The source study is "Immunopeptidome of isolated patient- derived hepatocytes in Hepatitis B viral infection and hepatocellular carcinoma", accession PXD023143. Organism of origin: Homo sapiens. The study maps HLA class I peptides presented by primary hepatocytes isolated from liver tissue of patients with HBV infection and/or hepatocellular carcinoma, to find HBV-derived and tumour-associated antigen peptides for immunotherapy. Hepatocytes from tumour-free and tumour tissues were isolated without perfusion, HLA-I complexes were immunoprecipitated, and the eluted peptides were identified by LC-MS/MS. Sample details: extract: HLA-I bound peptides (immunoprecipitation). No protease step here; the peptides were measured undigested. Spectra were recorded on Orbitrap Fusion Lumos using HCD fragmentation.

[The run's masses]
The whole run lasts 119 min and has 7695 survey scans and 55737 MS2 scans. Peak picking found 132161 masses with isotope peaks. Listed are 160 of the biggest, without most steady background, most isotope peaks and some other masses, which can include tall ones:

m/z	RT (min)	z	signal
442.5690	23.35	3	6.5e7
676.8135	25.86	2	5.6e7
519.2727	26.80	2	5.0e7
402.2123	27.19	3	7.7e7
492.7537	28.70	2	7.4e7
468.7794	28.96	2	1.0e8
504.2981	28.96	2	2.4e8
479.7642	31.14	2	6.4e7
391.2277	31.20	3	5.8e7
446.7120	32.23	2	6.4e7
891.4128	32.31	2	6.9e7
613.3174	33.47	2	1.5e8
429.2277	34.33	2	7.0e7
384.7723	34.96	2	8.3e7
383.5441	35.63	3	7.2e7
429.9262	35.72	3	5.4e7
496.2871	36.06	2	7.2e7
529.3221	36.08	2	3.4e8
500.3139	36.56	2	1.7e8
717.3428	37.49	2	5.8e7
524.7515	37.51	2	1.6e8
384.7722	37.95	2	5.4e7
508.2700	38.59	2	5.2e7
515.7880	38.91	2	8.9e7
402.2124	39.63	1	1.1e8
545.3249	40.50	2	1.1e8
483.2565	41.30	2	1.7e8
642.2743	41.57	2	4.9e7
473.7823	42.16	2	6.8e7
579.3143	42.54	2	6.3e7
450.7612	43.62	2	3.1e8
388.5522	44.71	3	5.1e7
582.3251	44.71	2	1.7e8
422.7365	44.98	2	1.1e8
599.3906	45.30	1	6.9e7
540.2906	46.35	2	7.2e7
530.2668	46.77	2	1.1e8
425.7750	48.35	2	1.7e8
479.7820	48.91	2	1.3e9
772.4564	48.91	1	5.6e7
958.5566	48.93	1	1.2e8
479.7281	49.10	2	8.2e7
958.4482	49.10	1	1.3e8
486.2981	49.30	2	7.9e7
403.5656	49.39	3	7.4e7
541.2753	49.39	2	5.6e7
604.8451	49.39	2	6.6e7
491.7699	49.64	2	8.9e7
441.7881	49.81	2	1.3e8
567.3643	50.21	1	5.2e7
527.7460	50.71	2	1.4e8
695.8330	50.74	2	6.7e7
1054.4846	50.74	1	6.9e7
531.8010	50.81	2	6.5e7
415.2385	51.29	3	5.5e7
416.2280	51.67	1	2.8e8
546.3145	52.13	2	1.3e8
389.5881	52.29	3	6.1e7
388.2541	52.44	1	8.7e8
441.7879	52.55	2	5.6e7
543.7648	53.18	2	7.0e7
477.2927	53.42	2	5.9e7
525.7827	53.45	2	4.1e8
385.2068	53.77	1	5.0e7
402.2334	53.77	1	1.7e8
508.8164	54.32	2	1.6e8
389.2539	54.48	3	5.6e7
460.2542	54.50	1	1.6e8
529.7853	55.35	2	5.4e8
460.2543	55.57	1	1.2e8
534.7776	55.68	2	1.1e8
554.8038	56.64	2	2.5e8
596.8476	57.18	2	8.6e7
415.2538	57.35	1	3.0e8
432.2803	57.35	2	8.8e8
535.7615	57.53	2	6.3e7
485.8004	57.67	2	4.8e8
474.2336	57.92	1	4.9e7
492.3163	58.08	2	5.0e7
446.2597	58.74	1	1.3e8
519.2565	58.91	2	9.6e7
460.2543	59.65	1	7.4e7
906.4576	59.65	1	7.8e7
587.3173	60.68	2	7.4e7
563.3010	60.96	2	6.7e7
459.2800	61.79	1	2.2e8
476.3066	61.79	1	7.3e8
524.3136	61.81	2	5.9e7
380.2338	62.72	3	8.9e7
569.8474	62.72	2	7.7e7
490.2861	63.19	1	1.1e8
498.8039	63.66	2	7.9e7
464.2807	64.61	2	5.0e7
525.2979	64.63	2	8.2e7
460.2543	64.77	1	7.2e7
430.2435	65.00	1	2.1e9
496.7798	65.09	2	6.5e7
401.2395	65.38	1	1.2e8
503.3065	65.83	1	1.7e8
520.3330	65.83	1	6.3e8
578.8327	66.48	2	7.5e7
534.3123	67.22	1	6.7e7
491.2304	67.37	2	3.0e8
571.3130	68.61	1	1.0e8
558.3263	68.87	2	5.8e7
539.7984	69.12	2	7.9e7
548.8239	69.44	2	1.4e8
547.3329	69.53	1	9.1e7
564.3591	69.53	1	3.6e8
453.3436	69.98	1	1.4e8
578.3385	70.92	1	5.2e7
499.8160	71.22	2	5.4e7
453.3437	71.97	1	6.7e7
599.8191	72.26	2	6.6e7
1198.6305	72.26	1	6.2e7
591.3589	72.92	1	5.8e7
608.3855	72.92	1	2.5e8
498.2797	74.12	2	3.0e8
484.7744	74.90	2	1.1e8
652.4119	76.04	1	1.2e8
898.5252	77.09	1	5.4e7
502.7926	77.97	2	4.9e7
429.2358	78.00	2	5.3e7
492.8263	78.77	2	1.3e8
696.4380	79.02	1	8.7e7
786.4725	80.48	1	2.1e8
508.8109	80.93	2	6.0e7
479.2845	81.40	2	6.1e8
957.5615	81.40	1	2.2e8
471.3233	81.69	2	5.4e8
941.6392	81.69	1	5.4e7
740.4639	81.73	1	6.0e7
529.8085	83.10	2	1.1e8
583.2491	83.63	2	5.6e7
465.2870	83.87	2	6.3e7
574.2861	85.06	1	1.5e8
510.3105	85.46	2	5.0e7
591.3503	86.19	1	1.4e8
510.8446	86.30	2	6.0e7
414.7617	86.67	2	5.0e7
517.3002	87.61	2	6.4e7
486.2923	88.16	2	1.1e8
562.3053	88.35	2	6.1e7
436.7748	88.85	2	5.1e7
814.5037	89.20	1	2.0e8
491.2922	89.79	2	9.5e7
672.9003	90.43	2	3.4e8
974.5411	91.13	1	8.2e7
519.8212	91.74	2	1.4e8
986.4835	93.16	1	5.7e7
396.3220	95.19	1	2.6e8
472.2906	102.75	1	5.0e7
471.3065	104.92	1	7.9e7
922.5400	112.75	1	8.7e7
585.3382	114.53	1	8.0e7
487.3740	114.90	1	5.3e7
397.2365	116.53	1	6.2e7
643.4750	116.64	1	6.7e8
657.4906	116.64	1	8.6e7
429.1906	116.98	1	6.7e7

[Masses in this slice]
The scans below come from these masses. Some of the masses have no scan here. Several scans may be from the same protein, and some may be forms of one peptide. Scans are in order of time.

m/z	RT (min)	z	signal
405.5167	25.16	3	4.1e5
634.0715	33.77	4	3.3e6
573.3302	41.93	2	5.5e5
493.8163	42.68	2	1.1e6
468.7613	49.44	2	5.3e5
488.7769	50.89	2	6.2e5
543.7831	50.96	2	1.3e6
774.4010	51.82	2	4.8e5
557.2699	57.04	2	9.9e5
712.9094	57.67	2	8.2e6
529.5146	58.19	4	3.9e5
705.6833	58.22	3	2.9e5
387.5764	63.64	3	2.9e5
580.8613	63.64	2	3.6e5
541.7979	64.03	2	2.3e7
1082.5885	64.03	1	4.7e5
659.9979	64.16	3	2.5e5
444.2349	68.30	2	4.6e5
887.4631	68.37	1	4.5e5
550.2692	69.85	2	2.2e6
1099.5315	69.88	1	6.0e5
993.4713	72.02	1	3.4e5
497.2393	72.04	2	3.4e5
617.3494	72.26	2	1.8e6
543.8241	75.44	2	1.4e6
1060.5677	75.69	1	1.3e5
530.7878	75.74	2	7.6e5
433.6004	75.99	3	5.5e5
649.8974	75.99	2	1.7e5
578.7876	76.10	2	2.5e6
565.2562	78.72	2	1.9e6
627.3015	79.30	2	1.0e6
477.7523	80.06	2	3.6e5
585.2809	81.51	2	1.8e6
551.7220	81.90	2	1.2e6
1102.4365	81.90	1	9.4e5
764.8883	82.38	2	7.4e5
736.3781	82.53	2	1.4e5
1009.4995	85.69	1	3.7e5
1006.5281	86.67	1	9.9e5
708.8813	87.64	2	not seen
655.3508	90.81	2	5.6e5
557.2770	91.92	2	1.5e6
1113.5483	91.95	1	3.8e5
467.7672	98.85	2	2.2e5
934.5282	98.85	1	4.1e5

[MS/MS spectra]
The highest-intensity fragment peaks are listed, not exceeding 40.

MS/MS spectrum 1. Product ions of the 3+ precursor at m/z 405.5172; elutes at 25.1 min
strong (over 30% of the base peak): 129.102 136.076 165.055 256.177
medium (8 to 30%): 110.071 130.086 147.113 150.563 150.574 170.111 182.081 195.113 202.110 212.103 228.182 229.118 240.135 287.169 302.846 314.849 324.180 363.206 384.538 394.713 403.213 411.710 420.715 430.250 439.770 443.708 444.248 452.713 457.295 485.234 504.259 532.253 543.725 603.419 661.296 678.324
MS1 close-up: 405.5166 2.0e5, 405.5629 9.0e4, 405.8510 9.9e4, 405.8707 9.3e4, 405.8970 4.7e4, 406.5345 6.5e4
First choice: RVM(+15.99)EEKDEY
P(correct): 99%
Peak annotations: 136.076 (Imm-Y), 182.081 (y1), 202.110 (b3++), 228.182 (a2), 256.177 (b2), 403.213 (b3), 443.708 (b7-H2O++), 452.713 (b7++), 504.259 (a4), 532.253 (b4), 661.296 (b5)

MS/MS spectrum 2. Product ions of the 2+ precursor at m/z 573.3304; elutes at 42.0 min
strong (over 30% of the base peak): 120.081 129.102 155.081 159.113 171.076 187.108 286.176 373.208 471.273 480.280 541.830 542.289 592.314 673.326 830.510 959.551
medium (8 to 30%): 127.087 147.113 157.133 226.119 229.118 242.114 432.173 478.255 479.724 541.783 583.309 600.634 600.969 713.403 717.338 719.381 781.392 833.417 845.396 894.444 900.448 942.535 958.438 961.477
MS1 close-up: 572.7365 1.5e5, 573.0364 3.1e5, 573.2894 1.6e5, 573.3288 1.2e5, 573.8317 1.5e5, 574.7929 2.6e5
First choice: SVEGNASKILK
P(correct): 90%
Peak annotations: 129.102 (y1-H2O), 147.113 (y1), 159.113 (a2), 187.108 (b2), 471.273 (y9-H2O++), 480.280 (y9++), 830.510 (y8), 959.551 (y9)

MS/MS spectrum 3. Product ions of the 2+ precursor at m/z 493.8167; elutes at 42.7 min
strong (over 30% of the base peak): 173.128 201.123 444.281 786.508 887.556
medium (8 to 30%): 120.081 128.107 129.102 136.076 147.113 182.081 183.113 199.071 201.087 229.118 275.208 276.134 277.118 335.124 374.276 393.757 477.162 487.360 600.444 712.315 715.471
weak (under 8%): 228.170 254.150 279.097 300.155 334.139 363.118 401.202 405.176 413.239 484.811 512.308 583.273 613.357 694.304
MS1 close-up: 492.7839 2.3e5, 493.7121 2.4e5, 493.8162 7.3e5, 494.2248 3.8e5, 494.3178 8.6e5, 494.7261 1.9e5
First choice: VTADLIVKK
P(correct): 99%
Peak annotations: 129.102 (y1-H2O), 147.113 (y1), 173.128 (a2), 183.113 (b2-H2O), 201.123 (b2), 228.170 (internal VK), 229.118 (internal DL), 254.150 (b3-H2O), 275.208 (y2), 300.155 (internal ADL), 374.276 (y3), 393.757 (y7++), 401.202 (internal TADL), 413.239 (internal ADLI), 444.281 (y8++), 484.811 (precursor-H2O++), 487.360 (y4), 600.444 (y5), 613.357 (b6), 715.471 (y6), 786.508 (y7), 887.556 (y8)
Likely also present: AGFEDKSAY, charge 2, m/z 494.22; its peaks: 182.081 (y1), 276.134 (b3), 405.176 (b4), 583.273 (y5), 712.315 (y6)

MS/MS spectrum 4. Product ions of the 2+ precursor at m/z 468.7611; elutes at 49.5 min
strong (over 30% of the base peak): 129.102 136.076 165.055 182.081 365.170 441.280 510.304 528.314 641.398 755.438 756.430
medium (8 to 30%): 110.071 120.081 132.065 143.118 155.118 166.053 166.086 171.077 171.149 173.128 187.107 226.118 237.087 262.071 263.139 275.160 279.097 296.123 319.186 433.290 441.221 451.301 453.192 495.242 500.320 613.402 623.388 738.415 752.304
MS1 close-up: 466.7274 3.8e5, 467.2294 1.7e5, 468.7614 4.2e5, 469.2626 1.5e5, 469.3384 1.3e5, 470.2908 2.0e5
First choice: KLAGASINY
P(correct): 99%
Peak annotations: 136.076 (Imm-Y), 182.081 (y1), 279.097 (y2-NH3), 296.123 (y2), 441.280 (b5), 500.320 (a6), 510.304 (b6-H2O), 528.314 (b6), 613.402 (a7), 623.388 (b7-H2O), 641.398 (b7), 738.415 (b8-NH3), 755.438 (b8)

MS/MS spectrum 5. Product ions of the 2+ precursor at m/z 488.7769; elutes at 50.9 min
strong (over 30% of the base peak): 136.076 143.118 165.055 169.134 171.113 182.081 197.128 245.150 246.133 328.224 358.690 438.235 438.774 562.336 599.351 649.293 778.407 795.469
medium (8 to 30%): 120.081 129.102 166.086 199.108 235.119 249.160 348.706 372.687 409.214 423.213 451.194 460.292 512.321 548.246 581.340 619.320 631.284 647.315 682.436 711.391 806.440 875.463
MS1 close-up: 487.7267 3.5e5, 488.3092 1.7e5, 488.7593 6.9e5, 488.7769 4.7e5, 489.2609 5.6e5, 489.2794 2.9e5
First choice: GLNKVSPVY
P(correct): 99%
Peak annotations: 136.076 (Imm-Y), 143.118 (a2), 171.113 (b2), 182.081 (y1), 348.706 (b7++), 512.321 (b5), 581.340 (b6-H2O), 599.351 (b6), 795.469 (b8), 806.440 (y7)
Likely also present: TPSEPHPVL, charge 2, m/z 488.76; its peaks: 199.108 (b2), 328.224 (y3), 562.336 (y5), 649.293 (b6), 778.407 (y7), 875.463 (y8)

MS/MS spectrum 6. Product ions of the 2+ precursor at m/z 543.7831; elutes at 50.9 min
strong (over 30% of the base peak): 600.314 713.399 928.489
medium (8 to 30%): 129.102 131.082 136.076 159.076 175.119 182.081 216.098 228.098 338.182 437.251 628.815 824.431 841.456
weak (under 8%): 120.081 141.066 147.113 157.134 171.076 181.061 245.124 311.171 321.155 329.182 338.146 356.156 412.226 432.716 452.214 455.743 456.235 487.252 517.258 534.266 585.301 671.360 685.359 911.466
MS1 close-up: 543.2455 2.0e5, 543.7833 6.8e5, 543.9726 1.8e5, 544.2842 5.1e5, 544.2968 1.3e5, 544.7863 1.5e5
First choice: GTSQLYVYR
P(correct): 99%
Peak annotations: 131.082 (a2), 136.076 (Imm-Y), 141.066 (b2-H2O), 159.076 (b2), 175.119 (y1), 216.098 (internal SQ), 228.098 (b3-H2O), 311.171 (internal SQL-H2O), 321.155 (y2-NH3), 329.182 (internal SQL), 338.182 (y2), 356.156 (b4-H2O), 437.251 (y3), 455.743 (y7-H2O++), 456.235 (y7-NH3++), 487.252 (b5), 600.314 (y4), 713.399 (y5), 824.431 (y6-NH3), 841.456 (y6), 911.466 (y7-NH3), 928.489 (y7)

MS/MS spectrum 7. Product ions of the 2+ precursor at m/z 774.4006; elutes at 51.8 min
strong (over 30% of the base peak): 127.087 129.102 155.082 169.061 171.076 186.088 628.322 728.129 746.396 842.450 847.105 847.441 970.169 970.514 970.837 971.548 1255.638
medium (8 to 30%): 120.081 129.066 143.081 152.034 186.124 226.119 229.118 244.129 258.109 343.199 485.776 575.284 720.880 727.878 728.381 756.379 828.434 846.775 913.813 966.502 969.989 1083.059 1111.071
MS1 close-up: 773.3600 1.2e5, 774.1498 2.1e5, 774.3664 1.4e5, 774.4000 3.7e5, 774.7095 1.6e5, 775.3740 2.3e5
First choice: no peptide assigned

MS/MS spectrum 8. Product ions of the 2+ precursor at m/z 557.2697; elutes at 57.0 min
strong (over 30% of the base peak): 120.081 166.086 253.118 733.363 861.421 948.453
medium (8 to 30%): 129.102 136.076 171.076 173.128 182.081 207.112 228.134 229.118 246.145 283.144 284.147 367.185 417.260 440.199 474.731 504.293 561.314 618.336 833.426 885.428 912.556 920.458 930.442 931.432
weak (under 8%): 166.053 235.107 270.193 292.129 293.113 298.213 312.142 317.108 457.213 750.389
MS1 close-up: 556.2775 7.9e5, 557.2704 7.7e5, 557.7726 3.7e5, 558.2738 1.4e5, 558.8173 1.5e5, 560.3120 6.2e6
First choice: RIFSGGDQSF
P(correct): 99%
Peak annotations: 120.081 (Imm-F), 166.086 (y1), 235.107 (y2-H2O), 253.118 (y2), 270.193 (b2), 292.129 (internal FSG), 317.108 (internal SGGD), 367.185 (b7++), 417.260 (b3), 474.731 (b9++), 504.293 (b4), 561.314 (b5), 618.336 (b6), 733.363 (b7), 833.426 (a8), 861.421 (b8), 920.458 (a9), 930.442 (b9-H2O), 931.432 (b9-NH3), 948.453 (b9)

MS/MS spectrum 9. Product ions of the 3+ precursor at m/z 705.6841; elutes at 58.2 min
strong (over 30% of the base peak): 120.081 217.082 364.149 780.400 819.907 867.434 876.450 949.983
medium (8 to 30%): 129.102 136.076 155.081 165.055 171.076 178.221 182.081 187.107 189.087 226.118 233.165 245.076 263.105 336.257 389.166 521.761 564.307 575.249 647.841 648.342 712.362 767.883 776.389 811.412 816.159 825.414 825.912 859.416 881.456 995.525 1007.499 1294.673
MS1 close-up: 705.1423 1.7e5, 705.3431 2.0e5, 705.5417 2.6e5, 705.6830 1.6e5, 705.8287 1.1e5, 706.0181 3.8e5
First choice: TDFLSQEGLEKSPEEIRH
P(correct): 99%
Peak annotations: 120.081 (Imm-F), 189.087 (a2), 217.082 (b2), 364.149 (b3), 647.841 (y11++), 648.342 (y11++ iso1), 712.362 (y12++), 767.883 (y13-NH3++), 776.389 (y13++), 780.400 (y6), 819.907 (y14++), 867.434 (y7), 876.450 (y15++), 949.983 (y16++), 995.525 (y8), 1007.499 (y17++), 1294.673 (y11)

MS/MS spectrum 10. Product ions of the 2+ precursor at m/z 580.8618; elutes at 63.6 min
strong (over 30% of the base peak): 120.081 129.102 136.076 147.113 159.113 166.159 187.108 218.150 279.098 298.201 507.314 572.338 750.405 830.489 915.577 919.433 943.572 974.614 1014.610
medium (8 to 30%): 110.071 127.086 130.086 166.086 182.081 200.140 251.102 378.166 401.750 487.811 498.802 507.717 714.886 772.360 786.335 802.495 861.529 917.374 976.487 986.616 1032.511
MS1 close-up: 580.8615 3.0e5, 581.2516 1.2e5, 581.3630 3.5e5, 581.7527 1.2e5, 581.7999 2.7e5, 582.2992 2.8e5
First choice: SVINRFLIAK
P(correct): 99%
Peak annotations: 120.081 (Imm-F), 129.102 (y1-H2O), 130.086 (y1-NH3), 147.113 (y1), 159.113 (a2), 187.108 (b2), 200.140 (y2-H2O), 218.150 (y2), 487.811 (y8++), 498.802 (b9-H2O++), 802.495 (a7), 830.489 (b7), 861.529 (y7), 915.577 (a8), 943.572 (b8), 974.614 (y8), 986.616 (a9), 1014.610 (b9)

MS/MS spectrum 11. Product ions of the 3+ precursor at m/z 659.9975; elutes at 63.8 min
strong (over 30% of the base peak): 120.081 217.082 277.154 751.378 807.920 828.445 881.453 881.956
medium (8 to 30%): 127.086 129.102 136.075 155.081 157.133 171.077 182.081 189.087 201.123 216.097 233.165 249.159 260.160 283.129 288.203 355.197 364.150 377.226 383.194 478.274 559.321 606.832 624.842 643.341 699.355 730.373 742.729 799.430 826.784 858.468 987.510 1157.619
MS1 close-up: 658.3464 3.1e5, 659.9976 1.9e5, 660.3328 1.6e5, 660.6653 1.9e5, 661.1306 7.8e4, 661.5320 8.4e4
Compared with scan 9, this peptide measures about 137.06 Da lighter. Shared peaks include that scan's b2 and b3. Shifted by that mass, divided by the ion's charge: scan 9's y6 to 643.341 (y5 here), y7 to 730.373 (y6 here), y8 to 858.468 (y7 here), y11 to 1157.619 (y10 here), y14++ to 751.378 (y13++ here).
First choice: TDFLSQEGLEKSPEEIR
P(correct): 99%
Peak annotations: 120.081 (Imm-F), 189.087 (a2), 201.123 (internal LS), 216.097 (internal SQ), 217.082 (b2), 288.203 (y2), 364.150 (b3), 643.341 (y5), 699.355 (y12-NH3++), 730.373 (y6), 751.378 (y13++), 807.920 (y14++), 858.468 (y7), 881.453 (y15++), 881.956 (y15++ iso1), 987.510 (y8), 1157.619 (y10)

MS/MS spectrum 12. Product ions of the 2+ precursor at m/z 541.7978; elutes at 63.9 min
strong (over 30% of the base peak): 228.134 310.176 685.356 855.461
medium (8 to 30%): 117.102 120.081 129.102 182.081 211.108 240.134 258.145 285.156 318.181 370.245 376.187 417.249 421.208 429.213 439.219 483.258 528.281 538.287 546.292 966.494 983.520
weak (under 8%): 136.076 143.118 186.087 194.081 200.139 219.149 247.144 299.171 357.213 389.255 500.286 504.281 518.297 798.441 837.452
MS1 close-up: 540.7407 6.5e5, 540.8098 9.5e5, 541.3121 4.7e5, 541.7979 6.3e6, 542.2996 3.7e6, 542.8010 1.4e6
First choice: VQGIFVEKY
P(correct): 99%
Peak annotations: 120.081 (Imm-F), 136.076 (Imm-Y), 182.081 (y1), 186.087 (internal QG), 200.139 (a2), 211.108 (b2-NH3), 219.149 (internal FV-CO), 228.134 (b2), 240.134 (internal EK-H2O), 247.144 (internal FV), 258.145 (internal EK), 285.156 (b3), 299.171 (internal QGI), 310.176 (y2), 318.181 (internal GIF), 357.213 (internal VEK), 376.187 (internal FVE), 417.249 (internal GIFV), 421.208 (y3-H2O), 439.219 (y3), 483.258 (y8-H2O++), 504.281 (internal FVEK), 528.281 (b5-NH3), 538.287 (y4), 685.356 (y5), 798.441 (y6), 837.452 (y7-H2O), 855.461 (y7), 966.494 (y8-NH3), 983.520 (y8)

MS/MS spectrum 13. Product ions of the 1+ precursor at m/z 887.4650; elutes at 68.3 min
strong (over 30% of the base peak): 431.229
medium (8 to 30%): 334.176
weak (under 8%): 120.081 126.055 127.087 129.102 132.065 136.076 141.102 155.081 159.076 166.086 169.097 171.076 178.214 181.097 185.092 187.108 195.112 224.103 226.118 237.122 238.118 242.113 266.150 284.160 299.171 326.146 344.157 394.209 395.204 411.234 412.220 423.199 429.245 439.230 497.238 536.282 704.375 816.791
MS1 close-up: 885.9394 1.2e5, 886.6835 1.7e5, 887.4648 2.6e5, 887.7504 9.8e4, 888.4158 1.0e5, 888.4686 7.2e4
First choice: GAIGGTPPAF
P(correct): 98%
Peak annotations: 120.081 (Imm-F), 141.102 (internal PA-CO), 159.076 (internal GT), 166.086 (y1), 169.097 (internal PA), 195.112 (internal PP), 237.122 (y2), 266.150 (internal PPA), 299.171 (b4), 334.176 (y3), 431.229 (y4), 439.230 (b6-H2O), 536.282 (b7-H2O), 704.375 (b9-H2O)

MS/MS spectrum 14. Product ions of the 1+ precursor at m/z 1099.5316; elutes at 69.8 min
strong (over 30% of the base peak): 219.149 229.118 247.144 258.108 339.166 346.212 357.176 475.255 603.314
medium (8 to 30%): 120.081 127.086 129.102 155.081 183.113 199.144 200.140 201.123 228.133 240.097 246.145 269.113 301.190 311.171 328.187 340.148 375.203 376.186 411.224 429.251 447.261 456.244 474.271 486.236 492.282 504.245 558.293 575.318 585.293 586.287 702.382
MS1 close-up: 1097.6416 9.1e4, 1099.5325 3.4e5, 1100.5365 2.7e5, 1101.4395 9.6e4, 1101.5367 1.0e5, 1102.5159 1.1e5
First choice: FVVEQVESY
P(correct): 99%
Peak annotations: 120.081 (Imm-F), 219.149 (a2), 247.144 (b2), 269.113 (y2), 328.187 (internal VVE), 339.166 (internal VEQ-H2O), 346.212 (b3), 357.176 (internal VEQ), 447.261 (a4), 456.244 (internal VVEQ), 475.255 (b4), 575.318 (a5), 586.287 (b5-NH3), 603.314 (b5), 702.382 (b6)

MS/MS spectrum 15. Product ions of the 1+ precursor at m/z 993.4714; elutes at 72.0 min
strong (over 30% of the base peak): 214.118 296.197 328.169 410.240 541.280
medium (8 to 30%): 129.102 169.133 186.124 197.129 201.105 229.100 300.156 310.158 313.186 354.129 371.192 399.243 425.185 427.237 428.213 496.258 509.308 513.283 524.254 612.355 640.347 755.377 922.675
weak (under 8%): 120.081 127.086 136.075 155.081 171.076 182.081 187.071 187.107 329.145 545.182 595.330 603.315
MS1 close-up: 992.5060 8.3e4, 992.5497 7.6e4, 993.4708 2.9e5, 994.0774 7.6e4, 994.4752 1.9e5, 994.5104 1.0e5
First choice: MPVVNVDGY
P(correct): 99%
Peak annotations: 136.075 (Imm-Y), 182.081 (y1), 201.105 (a2), 229.100 (b2), 296.197 (internal PVV), 313.186 (internal VVN), 328.169 (b3), 329.145 (internal NVD), 354.129 (y3), 399.243 (a4), 410.240 (internal PVVN), 427.237 (b4), 428.213 (internal VNVD), 509.308 (internal PVVNV), 513.283 (a5), 524.254 (b5-NH3), 541.280 (b5), 612.355 (a6), 640.347 (b6), 755.377 (b7)

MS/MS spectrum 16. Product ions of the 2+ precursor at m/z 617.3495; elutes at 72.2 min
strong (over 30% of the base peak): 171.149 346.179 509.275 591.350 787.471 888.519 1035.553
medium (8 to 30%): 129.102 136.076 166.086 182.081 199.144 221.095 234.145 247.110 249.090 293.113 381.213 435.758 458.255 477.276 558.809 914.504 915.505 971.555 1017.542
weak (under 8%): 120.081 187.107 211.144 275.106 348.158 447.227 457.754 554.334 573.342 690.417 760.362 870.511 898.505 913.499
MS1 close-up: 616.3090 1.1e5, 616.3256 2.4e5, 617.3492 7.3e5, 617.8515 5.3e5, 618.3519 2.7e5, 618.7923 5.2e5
First choice: VVM(+15.99)TPVPLFSK
P(correct): 99%
Peak annotations: 120.081 (Imm-F), 129.102 (y1-H2O), 171.149 (a2), 199.144 (b2), 211.144 (internal PL), 221.095 (internal M(+15.99)T-CO), 234.145 (y2), 247.110 (internal VM(+15.99)), 249.090 (internal M(+15.99)T), 346.179 (b3), 348.158 (internal VM(+15.99)T), 381.213 (y3), 435.758 (y8-H2O++), 447.227 (b4), 509.275 (y9-H2O++), 554.334 (internal PVPLF), 558.809 (y10-H2O++), 573.342 (y5-H2O), 591.350 (y5), 690.417 (y6), 787.471 (y7), 870.511 (y8-H2O), 888.519 (y8), 971.555 (y9-CH4SO), 1017.542 (y9-H2O), 1035.553 (y9)

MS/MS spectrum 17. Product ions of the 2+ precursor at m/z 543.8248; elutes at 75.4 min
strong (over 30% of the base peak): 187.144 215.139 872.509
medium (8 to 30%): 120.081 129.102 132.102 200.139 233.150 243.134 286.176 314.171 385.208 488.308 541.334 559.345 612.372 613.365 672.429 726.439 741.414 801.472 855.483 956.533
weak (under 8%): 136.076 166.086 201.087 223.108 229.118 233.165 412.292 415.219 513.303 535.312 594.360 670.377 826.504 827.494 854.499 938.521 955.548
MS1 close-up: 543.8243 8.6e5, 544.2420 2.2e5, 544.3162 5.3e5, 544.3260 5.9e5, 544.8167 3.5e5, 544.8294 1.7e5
First choice: TLAEIAKVEL
P(correct): 99%
Peak annotations: 132.102 (y1), 187.144 (a2), 200.139 (internal AK), 201.087 (internal AE), 215.139 (b2), 229.118 (internal VE), 243.134 (y2-H2O), 286.176 (b3), 314.171 (internal LAE), 385.208 (internal AEIA), 412.292 (internal IAKV), 415.219 (b4), 488.308 (y4), 535.312 (precursor-NH3++), 541.334 (y5-H2O), 559.345 (y5), 672.429 (y6), 801.472 (y7), 826.504 (b8), 854.499 (y8-H2O), 855.483 (y8-NH3), 872.509 (y8), 938.521 (b9-NH3), 955.548 (b9)

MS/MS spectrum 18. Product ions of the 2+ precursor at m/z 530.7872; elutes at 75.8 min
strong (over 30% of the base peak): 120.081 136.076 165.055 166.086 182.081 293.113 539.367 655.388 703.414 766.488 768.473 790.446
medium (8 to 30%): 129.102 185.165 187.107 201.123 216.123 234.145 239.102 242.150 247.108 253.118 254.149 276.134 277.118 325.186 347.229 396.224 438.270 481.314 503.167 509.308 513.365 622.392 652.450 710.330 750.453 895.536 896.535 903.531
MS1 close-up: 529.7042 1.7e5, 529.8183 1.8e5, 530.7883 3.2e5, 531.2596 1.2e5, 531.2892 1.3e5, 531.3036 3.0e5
First choice: APVQILQEY
P(correct): 99%
Peak annotations: 136.076 (Imm-Y), 182.081 (y1), 293.113 (y2-H2O), 325.186 (internal PVQ), 396.224 (b4), 438.270 (internal PVQI), 481.314 (a5), 509.308 (b5), 622.392 (b6), 750.453 (b7)
Likely also present: GTLSGWILSK, charge 2, m/z 531.30; its peaks: 234.145 (y2), 347.229 (y3), 703.414 (y6), 790.446 (y7), 903.531 (y8)

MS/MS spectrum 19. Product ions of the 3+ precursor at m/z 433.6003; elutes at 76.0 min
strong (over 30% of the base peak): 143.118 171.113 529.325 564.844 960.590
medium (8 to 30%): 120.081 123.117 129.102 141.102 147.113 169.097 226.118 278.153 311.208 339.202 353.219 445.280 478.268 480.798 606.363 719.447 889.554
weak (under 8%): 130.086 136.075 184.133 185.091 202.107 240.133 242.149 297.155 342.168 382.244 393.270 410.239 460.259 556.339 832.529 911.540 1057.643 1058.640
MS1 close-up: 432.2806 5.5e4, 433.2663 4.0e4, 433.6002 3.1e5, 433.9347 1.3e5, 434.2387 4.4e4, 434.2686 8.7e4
First choice: AVAPAGILKSIMK
P(correct): 99%
Peak annotations: 129.102 (y1-H2O), 130.086 (y1-NH3), 141.102 (internal AP-CO), 143.118 (a2), 147.113 (y1), 169.097 (internal AP), 171.113 (b2), 226.118 (internal PAG), 240.133 (internal APA), 242.149 (b3), 278.153 (y2), 297.155 (internal APAG), 311.208 (a4), 339.202 (b4), 353.219 (y10+++), 382.244 (a5), 410.239 (b5), 445.280 (y8++), 460.259 (y4-H2O), 478.268 (y4), 480.798 (y9++), 529.325 (y10++), 564.844 (y11++), 606.363 (y5), 719.447 (y6), 832.529 (y7), 889.554 (y8), 960.590 (y9), 1057.643 (y10), 1058.640 (y10 iso1)

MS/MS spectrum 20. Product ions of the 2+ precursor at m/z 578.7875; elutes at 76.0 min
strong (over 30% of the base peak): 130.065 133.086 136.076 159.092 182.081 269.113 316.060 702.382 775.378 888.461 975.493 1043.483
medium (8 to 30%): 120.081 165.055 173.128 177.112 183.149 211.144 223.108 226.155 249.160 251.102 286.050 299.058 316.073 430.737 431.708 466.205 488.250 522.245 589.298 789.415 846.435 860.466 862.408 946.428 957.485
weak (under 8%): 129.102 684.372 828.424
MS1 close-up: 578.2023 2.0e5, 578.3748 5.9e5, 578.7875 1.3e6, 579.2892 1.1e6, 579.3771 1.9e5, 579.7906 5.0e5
First choice: LPKDTFWSY
P(correct): 99%
Peak annotations: 120.081 (Imm-F), 136.076 (Imm-Y), 159.092 (Imm-W), 182.081 (y1), 183.149 (a2), 211.144 (b2), 226.155 (internal PK), 251.102 (y2-H2O), 269.113 (y2), 488.250 (b8++), 522.245 (y8++), 589.298 (internal PKDTF), 684.372 (b6-H2O), 702.382 (b6), 775.378 (internal PKDTFW), 860.466 (a7), 888.461 (b7), 946.428 (y7), 957.485 (b8-H2O), 975.493 (b8), 1043.483 (y8)

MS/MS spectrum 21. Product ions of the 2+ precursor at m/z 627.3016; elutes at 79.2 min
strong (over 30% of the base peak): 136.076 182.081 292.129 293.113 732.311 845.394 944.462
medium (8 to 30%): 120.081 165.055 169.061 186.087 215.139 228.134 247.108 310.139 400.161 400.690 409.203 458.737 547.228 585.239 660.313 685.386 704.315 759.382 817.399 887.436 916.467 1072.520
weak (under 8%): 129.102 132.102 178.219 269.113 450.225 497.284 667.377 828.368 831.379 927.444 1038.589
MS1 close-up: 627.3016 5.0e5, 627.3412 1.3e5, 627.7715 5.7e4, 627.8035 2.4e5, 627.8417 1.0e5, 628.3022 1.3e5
First choice: GQFDHFLVQY
P(correct): 99%
Peak annotations: 120.081 (Imm-F), 136.076 (Imm-Y), 169.061 (b2-NH3), 182.081 (y1), 186.087 (b2), 228.134 (internal VQ), 292.129 (y2-H2O), 293.113 (y2-NH3), 310.139 (y2), 400.161 (internal FDH), 409.203 (y3), 497.284 (internal HFLV), 547.228 (internal FDHF), 585.239 (b5), 704.315 (a6), 732.311 (b6), 817.399 (a7), 828.368 (b7-NH3), 845.394 (b7), 916.467 (a8), 927.444 (b8-NH3), 944.462 (b8), 1072.520 (b9)

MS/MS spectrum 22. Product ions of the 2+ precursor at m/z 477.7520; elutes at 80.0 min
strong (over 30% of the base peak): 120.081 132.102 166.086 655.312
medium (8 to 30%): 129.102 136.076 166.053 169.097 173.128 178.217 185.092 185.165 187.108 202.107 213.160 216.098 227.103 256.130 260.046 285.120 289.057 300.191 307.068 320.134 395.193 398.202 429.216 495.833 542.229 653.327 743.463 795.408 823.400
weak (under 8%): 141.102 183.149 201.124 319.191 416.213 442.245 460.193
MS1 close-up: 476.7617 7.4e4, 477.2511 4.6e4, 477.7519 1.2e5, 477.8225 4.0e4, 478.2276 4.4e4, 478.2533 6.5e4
First choice: LPSMPEPAL
P(correct): 60%
Also possible: SLVLM(+15.99)AGTF (15%); anything else (25%)
Peak annotations (first sequence): 132.102 (y1), 183.149 (a2), 300.191 (y3), 395.193 (internal PEPA), 429.216 (b4), 542.229 (internal PSMPE), 655.312 (b6), 795.408 (a8), 823.400 (b8)

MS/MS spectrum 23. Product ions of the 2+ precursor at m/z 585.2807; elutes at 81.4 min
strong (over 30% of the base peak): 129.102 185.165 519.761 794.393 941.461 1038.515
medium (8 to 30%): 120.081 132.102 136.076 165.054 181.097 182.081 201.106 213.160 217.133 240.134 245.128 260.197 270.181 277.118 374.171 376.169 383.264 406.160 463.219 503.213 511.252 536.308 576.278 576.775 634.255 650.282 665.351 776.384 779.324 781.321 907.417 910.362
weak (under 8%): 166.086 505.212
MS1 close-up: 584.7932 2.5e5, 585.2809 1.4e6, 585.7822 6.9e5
First choice: MPFEEFEKL
P(correct): 99%
Peak annotations: 120.081 (Imm-F), 132.102 (y1), 201.106 (a2), 217.133 (internal PF-CO), 245.128 (internal PF), 260.197 (y2), 277.118 (internal FE), 374.171 (internal PFE), 376.169 (b3), 406.160 (internal FEE), 503.213 (internal PFEE), 505.212 (b4), 511.252 (y8-NH3++), 519.761 (y8++), 536.308 (y4), 576.278 (precursor-H2O++), 576.775 (precursor-H2O++ iso1), 634.255 (b5), 650.282 (internal PFEEF), 665.351 (y5), 776.384 (y6-H2O), 779.324 (internal PFEEFE), 781.321 (b6), 794.393 (y6), 910.362 (b7), 941.461 (y7), 1038.515 (y8)

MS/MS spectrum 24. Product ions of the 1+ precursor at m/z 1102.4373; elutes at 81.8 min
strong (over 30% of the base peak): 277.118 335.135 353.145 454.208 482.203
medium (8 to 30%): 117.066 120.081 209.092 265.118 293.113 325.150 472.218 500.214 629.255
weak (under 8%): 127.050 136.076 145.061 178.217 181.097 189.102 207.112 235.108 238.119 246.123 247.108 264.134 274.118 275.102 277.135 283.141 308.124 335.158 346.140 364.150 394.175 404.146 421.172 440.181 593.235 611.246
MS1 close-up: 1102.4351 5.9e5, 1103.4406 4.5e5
First choice: (-17.03)-QPGSFEYEY
P(correct): 99%
Peak annotations: 117.066 (internal GS-CO), 120.081 (Imm-F), 127.050 (internal GS-H2O), 136.076 (Imm-Y), 145.061 (internal GS), 181.097 (a2), 207.112 (internal SF-CO), 209.092 (b2), 235.108 (internal SF), 238.119 (a3), 277.118 (internal FE), 293.113 (y2-H2O), 325.150 (a4), 335.135 (b4-H2O), 346.140 (internal SFE-H2O), 353.145 (b4), 364.150 (internal SFE), 421.172 (internal GSFE), 440.181 (internal FEY), 472.218 (a5), 482.203 (b5-H2O), 500.214 (b5), 611.246 (b6-H2O), 629.255 (b6)

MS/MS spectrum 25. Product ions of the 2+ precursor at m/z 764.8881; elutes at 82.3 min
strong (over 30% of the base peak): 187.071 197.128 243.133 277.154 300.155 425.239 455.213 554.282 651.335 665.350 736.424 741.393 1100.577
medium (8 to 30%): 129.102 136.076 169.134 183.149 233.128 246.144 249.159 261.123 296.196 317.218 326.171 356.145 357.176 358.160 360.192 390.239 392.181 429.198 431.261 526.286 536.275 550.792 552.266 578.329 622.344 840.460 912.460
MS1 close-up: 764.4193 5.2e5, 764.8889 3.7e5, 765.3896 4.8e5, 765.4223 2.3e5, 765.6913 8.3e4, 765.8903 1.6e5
First choice: GELEPYVYFNKGL
P(correct): 99%
Peak annotations: 136.076 (Imm-Y), 187.071 (b2), 300.155 (b3), 317.218 (y3), 360.192 (internal PYV), 429.198 (b4), 431.261 (y4), 550.792 (y9++), 578.329 (y5), 741.393 (y6), 840.460 (y7), 1100.577 (y9)

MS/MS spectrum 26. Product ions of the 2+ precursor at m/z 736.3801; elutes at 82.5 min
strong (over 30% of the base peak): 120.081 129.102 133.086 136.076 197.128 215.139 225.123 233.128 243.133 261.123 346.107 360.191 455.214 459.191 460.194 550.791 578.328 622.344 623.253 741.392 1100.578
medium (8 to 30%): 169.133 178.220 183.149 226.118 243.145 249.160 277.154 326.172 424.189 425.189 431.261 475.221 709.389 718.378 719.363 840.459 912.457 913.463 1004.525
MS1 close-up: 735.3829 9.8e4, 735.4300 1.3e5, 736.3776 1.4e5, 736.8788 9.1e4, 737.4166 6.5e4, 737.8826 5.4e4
Relative to scan 25, this peptide measures about 57.02 Da lighter. The peaks in common include scan 25's y4, y5, y6, y7, y9 and y9++. Moved by the same mass: that scan's b3 to 243.133 (b2 here).
First choice: ELEPYVYFNKGL
P(correct): 99%
Peak annotations: 120.081 (Imm-F), 136.076 (Imm-Y), 215.139 (a2), 225.123 (b2-H2O), 243.133 (b2), 360.191 (internal PYV), 431.261 (y4), 550.791 (y9++), 578.328 (y5), 741.392 (y6), 840.459 (y7), 1100.578 (y9)

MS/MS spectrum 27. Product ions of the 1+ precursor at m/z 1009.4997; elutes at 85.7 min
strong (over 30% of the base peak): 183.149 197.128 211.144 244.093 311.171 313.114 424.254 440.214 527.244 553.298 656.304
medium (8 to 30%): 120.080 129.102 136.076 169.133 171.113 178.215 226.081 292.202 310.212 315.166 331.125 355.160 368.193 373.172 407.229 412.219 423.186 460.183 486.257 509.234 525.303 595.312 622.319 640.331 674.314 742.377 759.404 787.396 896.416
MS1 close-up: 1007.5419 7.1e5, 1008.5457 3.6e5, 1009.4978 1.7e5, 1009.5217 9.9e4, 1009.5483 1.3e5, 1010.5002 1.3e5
First choice: LPVNESFGF
P(correct): 99%
Peak annotations: 120.080 (Imm-F), 183.149 (a2), 211.144 (b2), 310.212 (b3), 311.171 (internal PVN), 313.114 (internal NES-H2O), 331.125 (internal NES), 407.229 (b4-NH3), 424.254 (b4), 440.214 (internal PVNE), 525.303 (a5), 527.244 (internal PVNES), 553.298 (b5), 622.319 (b6-H2O), 640.331 (b6), 674.314 (internal PVNESF), 759.404 (a7), 787.396 (b7), 896.416 (y8)

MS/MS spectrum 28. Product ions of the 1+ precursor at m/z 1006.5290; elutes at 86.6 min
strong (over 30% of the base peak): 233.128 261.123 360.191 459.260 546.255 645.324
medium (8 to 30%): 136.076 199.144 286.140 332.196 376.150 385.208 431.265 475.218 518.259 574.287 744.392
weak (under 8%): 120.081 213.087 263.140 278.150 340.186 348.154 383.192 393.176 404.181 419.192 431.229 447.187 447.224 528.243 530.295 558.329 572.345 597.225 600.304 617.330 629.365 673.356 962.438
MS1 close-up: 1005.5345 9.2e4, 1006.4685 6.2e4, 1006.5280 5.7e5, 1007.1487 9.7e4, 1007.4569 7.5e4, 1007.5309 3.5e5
First choice: VADPYVVIM
P(correct): 99%
Peak annotations: 136.076 (Imm-Y), 263.140 (y2), 286.140 (b3), 360.191 (internal PYV), 376.150 (internal DPY), 383.192 (b4), 447.187 (internal ADPY), 459.260 (internal PYVV), 475.218 (internal DPYV), 518.259 (a5), 528.243 (b5-H2O), 546.255 (b5), 572.345 (internal PYVVI), 617.330 (a6), 645.324 (b6), 744.392 (b7)

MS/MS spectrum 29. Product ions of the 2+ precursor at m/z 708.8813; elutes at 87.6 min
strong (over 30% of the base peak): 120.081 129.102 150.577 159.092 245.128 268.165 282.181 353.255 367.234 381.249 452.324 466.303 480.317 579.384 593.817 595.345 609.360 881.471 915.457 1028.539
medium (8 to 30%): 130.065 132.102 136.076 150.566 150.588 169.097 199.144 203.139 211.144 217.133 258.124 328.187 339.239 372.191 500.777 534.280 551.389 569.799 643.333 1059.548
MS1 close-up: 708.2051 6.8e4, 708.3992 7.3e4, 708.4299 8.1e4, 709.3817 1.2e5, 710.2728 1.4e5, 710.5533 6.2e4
First choice: FPIGEKQDIWAL
P(correct): 95%
Peak annotations: 120.081 (Imm-F), 132.102 (y1), 159.092 (Imm-W), 203.139 (y2), 217.133 (a2), 245.128 (b2), 268.165 (internal PIG), 643.333 (b11++), 915.457 (b8), 1028.539 (b9), 1059.548 (y9)

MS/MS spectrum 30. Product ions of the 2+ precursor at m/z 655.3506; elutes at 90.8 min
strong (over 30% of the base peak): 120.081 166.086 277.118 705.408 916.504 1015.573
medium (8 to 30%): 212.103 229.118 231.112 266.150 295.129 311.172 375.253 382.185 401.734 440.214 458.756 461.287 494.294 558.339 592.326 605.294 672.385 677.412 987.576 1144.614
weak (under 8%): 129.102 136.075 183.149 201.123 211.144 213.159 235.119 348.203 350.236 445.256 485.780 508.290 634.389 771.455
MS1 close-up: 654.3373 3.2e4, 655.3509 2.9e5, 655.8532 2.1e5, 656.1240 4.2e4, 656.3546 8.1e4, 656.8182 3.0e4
First choice: FPHPLLPNVEF
P(correct): 99%
Peak annotations: 120.081 (Imm-F), 166.086 (y1), 183.149 (internal PL-CO), 201.123 (internal VE-CO), 211.144 (internal PL), 212.103 (internal PN), 229.118 (internal VE), 235.119 (internal PH), 277.118 (y2-H2O), 295.129 (y2), 311.172 (internal PNV), 348.203 (internal HPL), 382.185 (b3), 401.734 (b7++), 440.214 (internal PNVE), 445.256 (internal PHPL), 458.756 (b8++), 461.287 (internal HPLL), 508.290 (b9++), 558.339 (internal PHPLL), 592.326 (b5), 605.294 (y5), 634.389 (internal PLLPNV), 677.412 (a6), 705.408 (b6), 916.504 (b8), 987.576 (a9), 1015.573 (b9), 1144.614 (b10)

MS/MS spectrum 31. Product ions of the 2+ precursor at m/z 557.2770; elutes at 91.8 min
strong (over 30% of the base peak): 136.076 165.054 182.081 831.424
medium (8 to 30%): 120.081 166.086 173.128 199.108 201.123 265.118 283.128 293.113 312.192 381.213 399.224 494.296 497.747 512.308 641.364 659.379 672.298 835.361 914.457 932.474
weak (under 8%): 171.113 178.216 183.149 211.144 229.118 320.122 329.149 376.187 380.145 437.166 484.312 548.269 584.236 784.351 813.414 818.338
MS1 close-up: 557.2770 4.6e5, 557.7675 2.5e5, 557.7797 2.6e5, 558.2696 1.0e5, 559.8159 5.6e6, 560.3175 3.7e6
First choice: TPLSLFGDTY
P(correct): 98%
Peak annotations: 120.081 (Imm-F), 136.076 (Imm-Y), 171.113 (a2), 173.128 (internal LS-CO), 182.081 (y1), 183.149 (internal PL-CO), 199.108 (b2), 201.123 (internal LS), 211.144 (internal PL), 265.118 (y2-H2O), 283.128 (y2), 312.192 (b3), 320.122 (internal FGD), 380.145 (y3-H2O), 381.213 (b4-H2O), 399.224 (b4), 437.166 (y4-H2O), 484.312 (a5), 494.296 (b5-H2O), 512.308 (b5), 548.269 (precursor-H2O++), 584.236 (y5-H2O), 641.364 (b6-H2O), 659.379 (b6), 784.351 (y7-H2O), 813.414 (b8-H2O), 831.424 (b8), 914.457 (b9-H2O), 932.474 (b9)

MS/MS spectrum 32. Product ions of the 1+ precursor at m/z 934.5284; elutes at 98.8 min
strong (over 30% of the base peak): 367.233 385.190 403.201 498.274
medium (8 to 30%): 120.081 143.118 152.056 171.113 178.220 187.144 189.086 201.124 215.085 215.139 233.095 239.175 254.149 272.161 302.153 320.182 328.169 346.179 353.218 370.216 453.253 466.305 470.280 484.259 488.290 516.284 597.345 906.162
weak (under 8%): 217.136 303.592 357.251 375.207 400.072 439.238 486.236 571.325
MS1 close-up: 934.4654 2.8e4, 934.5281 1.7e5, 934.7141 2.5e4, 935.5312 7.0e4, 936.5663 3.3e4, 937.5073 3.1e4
First choice: GLMTIVTSL
P(correct): 99%
Peak annotations: 143.118 (a2), 171.113 (b2), 187.144 (internal TI-CO), 189.086 (internal TS), 201.124 (y2-H2O), 215.085 (internal MT-H2O), 215.139 (internal TI), 233.095 (internal MT), 302.153 (b3), 320.182 (y3), 328.169 (internal LMT-H2O), 346.179 (internal LMT), 375.207 (a4), 385.190 (b4-H2O), 403.201 (b4), 488.290 (a5), 498.274 (b5-H2O), 516.284 (b5), 597.345 (b6-H2O)

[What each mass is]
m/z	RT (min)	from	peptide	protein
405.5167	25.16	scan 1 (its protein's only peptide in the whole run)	RVM(+15.99)EEKDEY	BOD1L1 (rests on one peptide)
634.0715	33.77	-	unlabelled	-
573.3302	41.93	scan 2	SVEGNASKILK	CCDC88A
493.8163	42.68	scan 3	VTADLIVKK	CPB2
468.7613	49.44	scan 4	KLAGASINY	CEP350
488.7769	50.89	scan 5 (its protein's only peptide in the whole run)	GLNKVSPVY	ASB3 (rests on one peptide)
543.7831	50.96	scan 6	GTSQLYVYR	CPSF1
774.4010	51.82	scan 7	unlabelled	-
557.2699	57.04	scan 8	RIFSGGDQSF	HERC4
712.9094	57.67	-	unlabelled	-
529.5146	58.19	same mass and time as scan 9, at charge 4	TDFLSQEGLEKSPEEIRH	MPST
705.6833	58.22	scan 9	TDFLSQEGLEKSPEEIRH	MPST
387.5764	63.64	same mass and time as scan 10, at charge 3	SVINRFLIAK	CC2D2A
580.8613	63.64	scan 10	SVINRFLIAK	CC2D2A
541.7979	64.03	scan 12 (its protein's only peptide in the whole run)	VQGIFVEKY	RAP1A (or a close relative) (rests on one peptide)
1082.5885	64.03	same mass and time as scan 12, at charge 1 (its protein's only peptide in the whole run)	VQGIFVEKY	RAP1A (or a close relative) (rests on one peptide)
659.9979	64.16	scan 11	TDFLSQEGLEKSPEEIR	MPST
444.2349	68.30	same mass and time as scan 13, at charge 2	GAIGGTPPAF	NONO
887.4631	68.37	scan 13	GAIGGTPPAF	NONO
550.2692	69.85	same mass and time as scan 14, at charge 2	FVVEQVESY	DNMT1
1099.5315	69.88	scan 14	FVVEQVESY	DNMT1
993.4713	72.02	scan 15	MPVVNVDGY	CPB2
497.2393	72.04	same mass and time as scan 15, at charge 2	MPVVNVDGY	CPB2
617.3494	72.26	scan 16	VVM(+15.99)TPVPLFSK	GAK
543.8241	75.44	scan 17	TLAEIAKVEL	NONO
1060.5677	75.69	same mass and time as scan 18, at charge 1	APVQILQEY	VIPAS39
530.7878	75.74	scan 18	APVQILQEY	VIPAS39
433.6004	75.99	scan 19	AVAPAGILKSIMK	KANK3
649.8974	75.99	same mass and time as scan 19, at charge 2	AVAPAGILKSIMK	KANK3
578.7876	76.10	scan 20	LPKDTFWSY	UGT2B4
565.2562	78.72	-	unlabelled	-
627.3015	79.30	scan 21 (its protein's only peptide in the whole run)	GQFDHFLVQY	TNXB (rests on one peptide)
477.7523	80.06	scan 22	LPSMPEPAL (uncertain)	CIITA, if the peptide is right
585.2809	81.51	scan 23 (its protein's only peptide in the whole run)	MPFEEFEKL	KMO (rests on one peptide)
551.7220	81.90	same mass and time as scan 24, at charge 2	(-17.03)-QPGSFEYEY	NONO
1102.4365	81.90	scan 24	(-17.03)-QPGSFEYEY	NONO
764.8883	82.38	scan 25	GELEPYVYFNKGL	SFXN2
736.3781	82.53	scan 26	ELEPYVYFNKGL	SFXN2
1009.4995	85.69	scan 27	LPVNESFGF	EEF2
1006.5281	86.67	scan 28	VADPYVVIM	CPSF1
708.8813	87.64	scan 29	FPIGEKQDIWAL	GAK
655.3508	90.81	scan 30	FPHPLLPNVEF	UGT2B4
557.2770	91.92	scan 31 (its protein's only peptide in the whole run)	TPLSLFGDTY	HAAO (rests on one peptide)
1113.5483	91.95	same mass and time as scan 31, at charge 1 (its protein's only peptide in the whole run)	TPLSLFGDTY	HAAO (rests on one peptide)
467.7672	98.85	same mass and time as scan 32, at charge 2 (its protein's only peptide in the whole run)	GLMTIVTSL	CCL24 (rests on one peptide)
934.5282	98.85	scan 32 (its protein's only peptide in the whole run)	GLMTIVTSL	CCL24 (rests on one peptide)

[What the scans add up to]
- Scans 3 and 15: 2 peptides of Carboxypeptidase B2 (CPB2, Q96IY4). These scans cover residues 57-65 and 220-228 of its 423 residues.
- Scans 6 and 28: 2 peptides of Cleavage and polyadenylation specificity factor subunit 1 (CPSF1, Q10570). These scans cover residues 34-42 and 651-659 of its 1443 residues.
- Scans 9 and 11: 2 peptides of 3-mercaptopyruvate sulfurtransferase (MPST, P25325). These scans cover residues 214-231 of its 297 residues.
- Scans 13, 17 and 24: 3 peptides of Non-POU domain-containing octamer-binding protein (NONO, Q15233). These scans cover residues 120-129, 259-267 and 445-454 of its 471 residues.
- Scans 16 and 29: 2 peptides of Cyclin-G-associated kinase (GAK, O14976). These scans cover residues 238-249 and 580-590 of its 1311 residues.
- Scans 20 and 30: 2 peptides of UDP-glucuronosyltransferase 2B4 (UGT2B4, P06133). These scans cover residues 100-108 and 266-276 of its 528 residues.
- Scans 25 and 26: 2 peptides of Sideroflexin-2 (SFXN2, Q96NB2). These scans cover residues 310-322 of its 322 residues.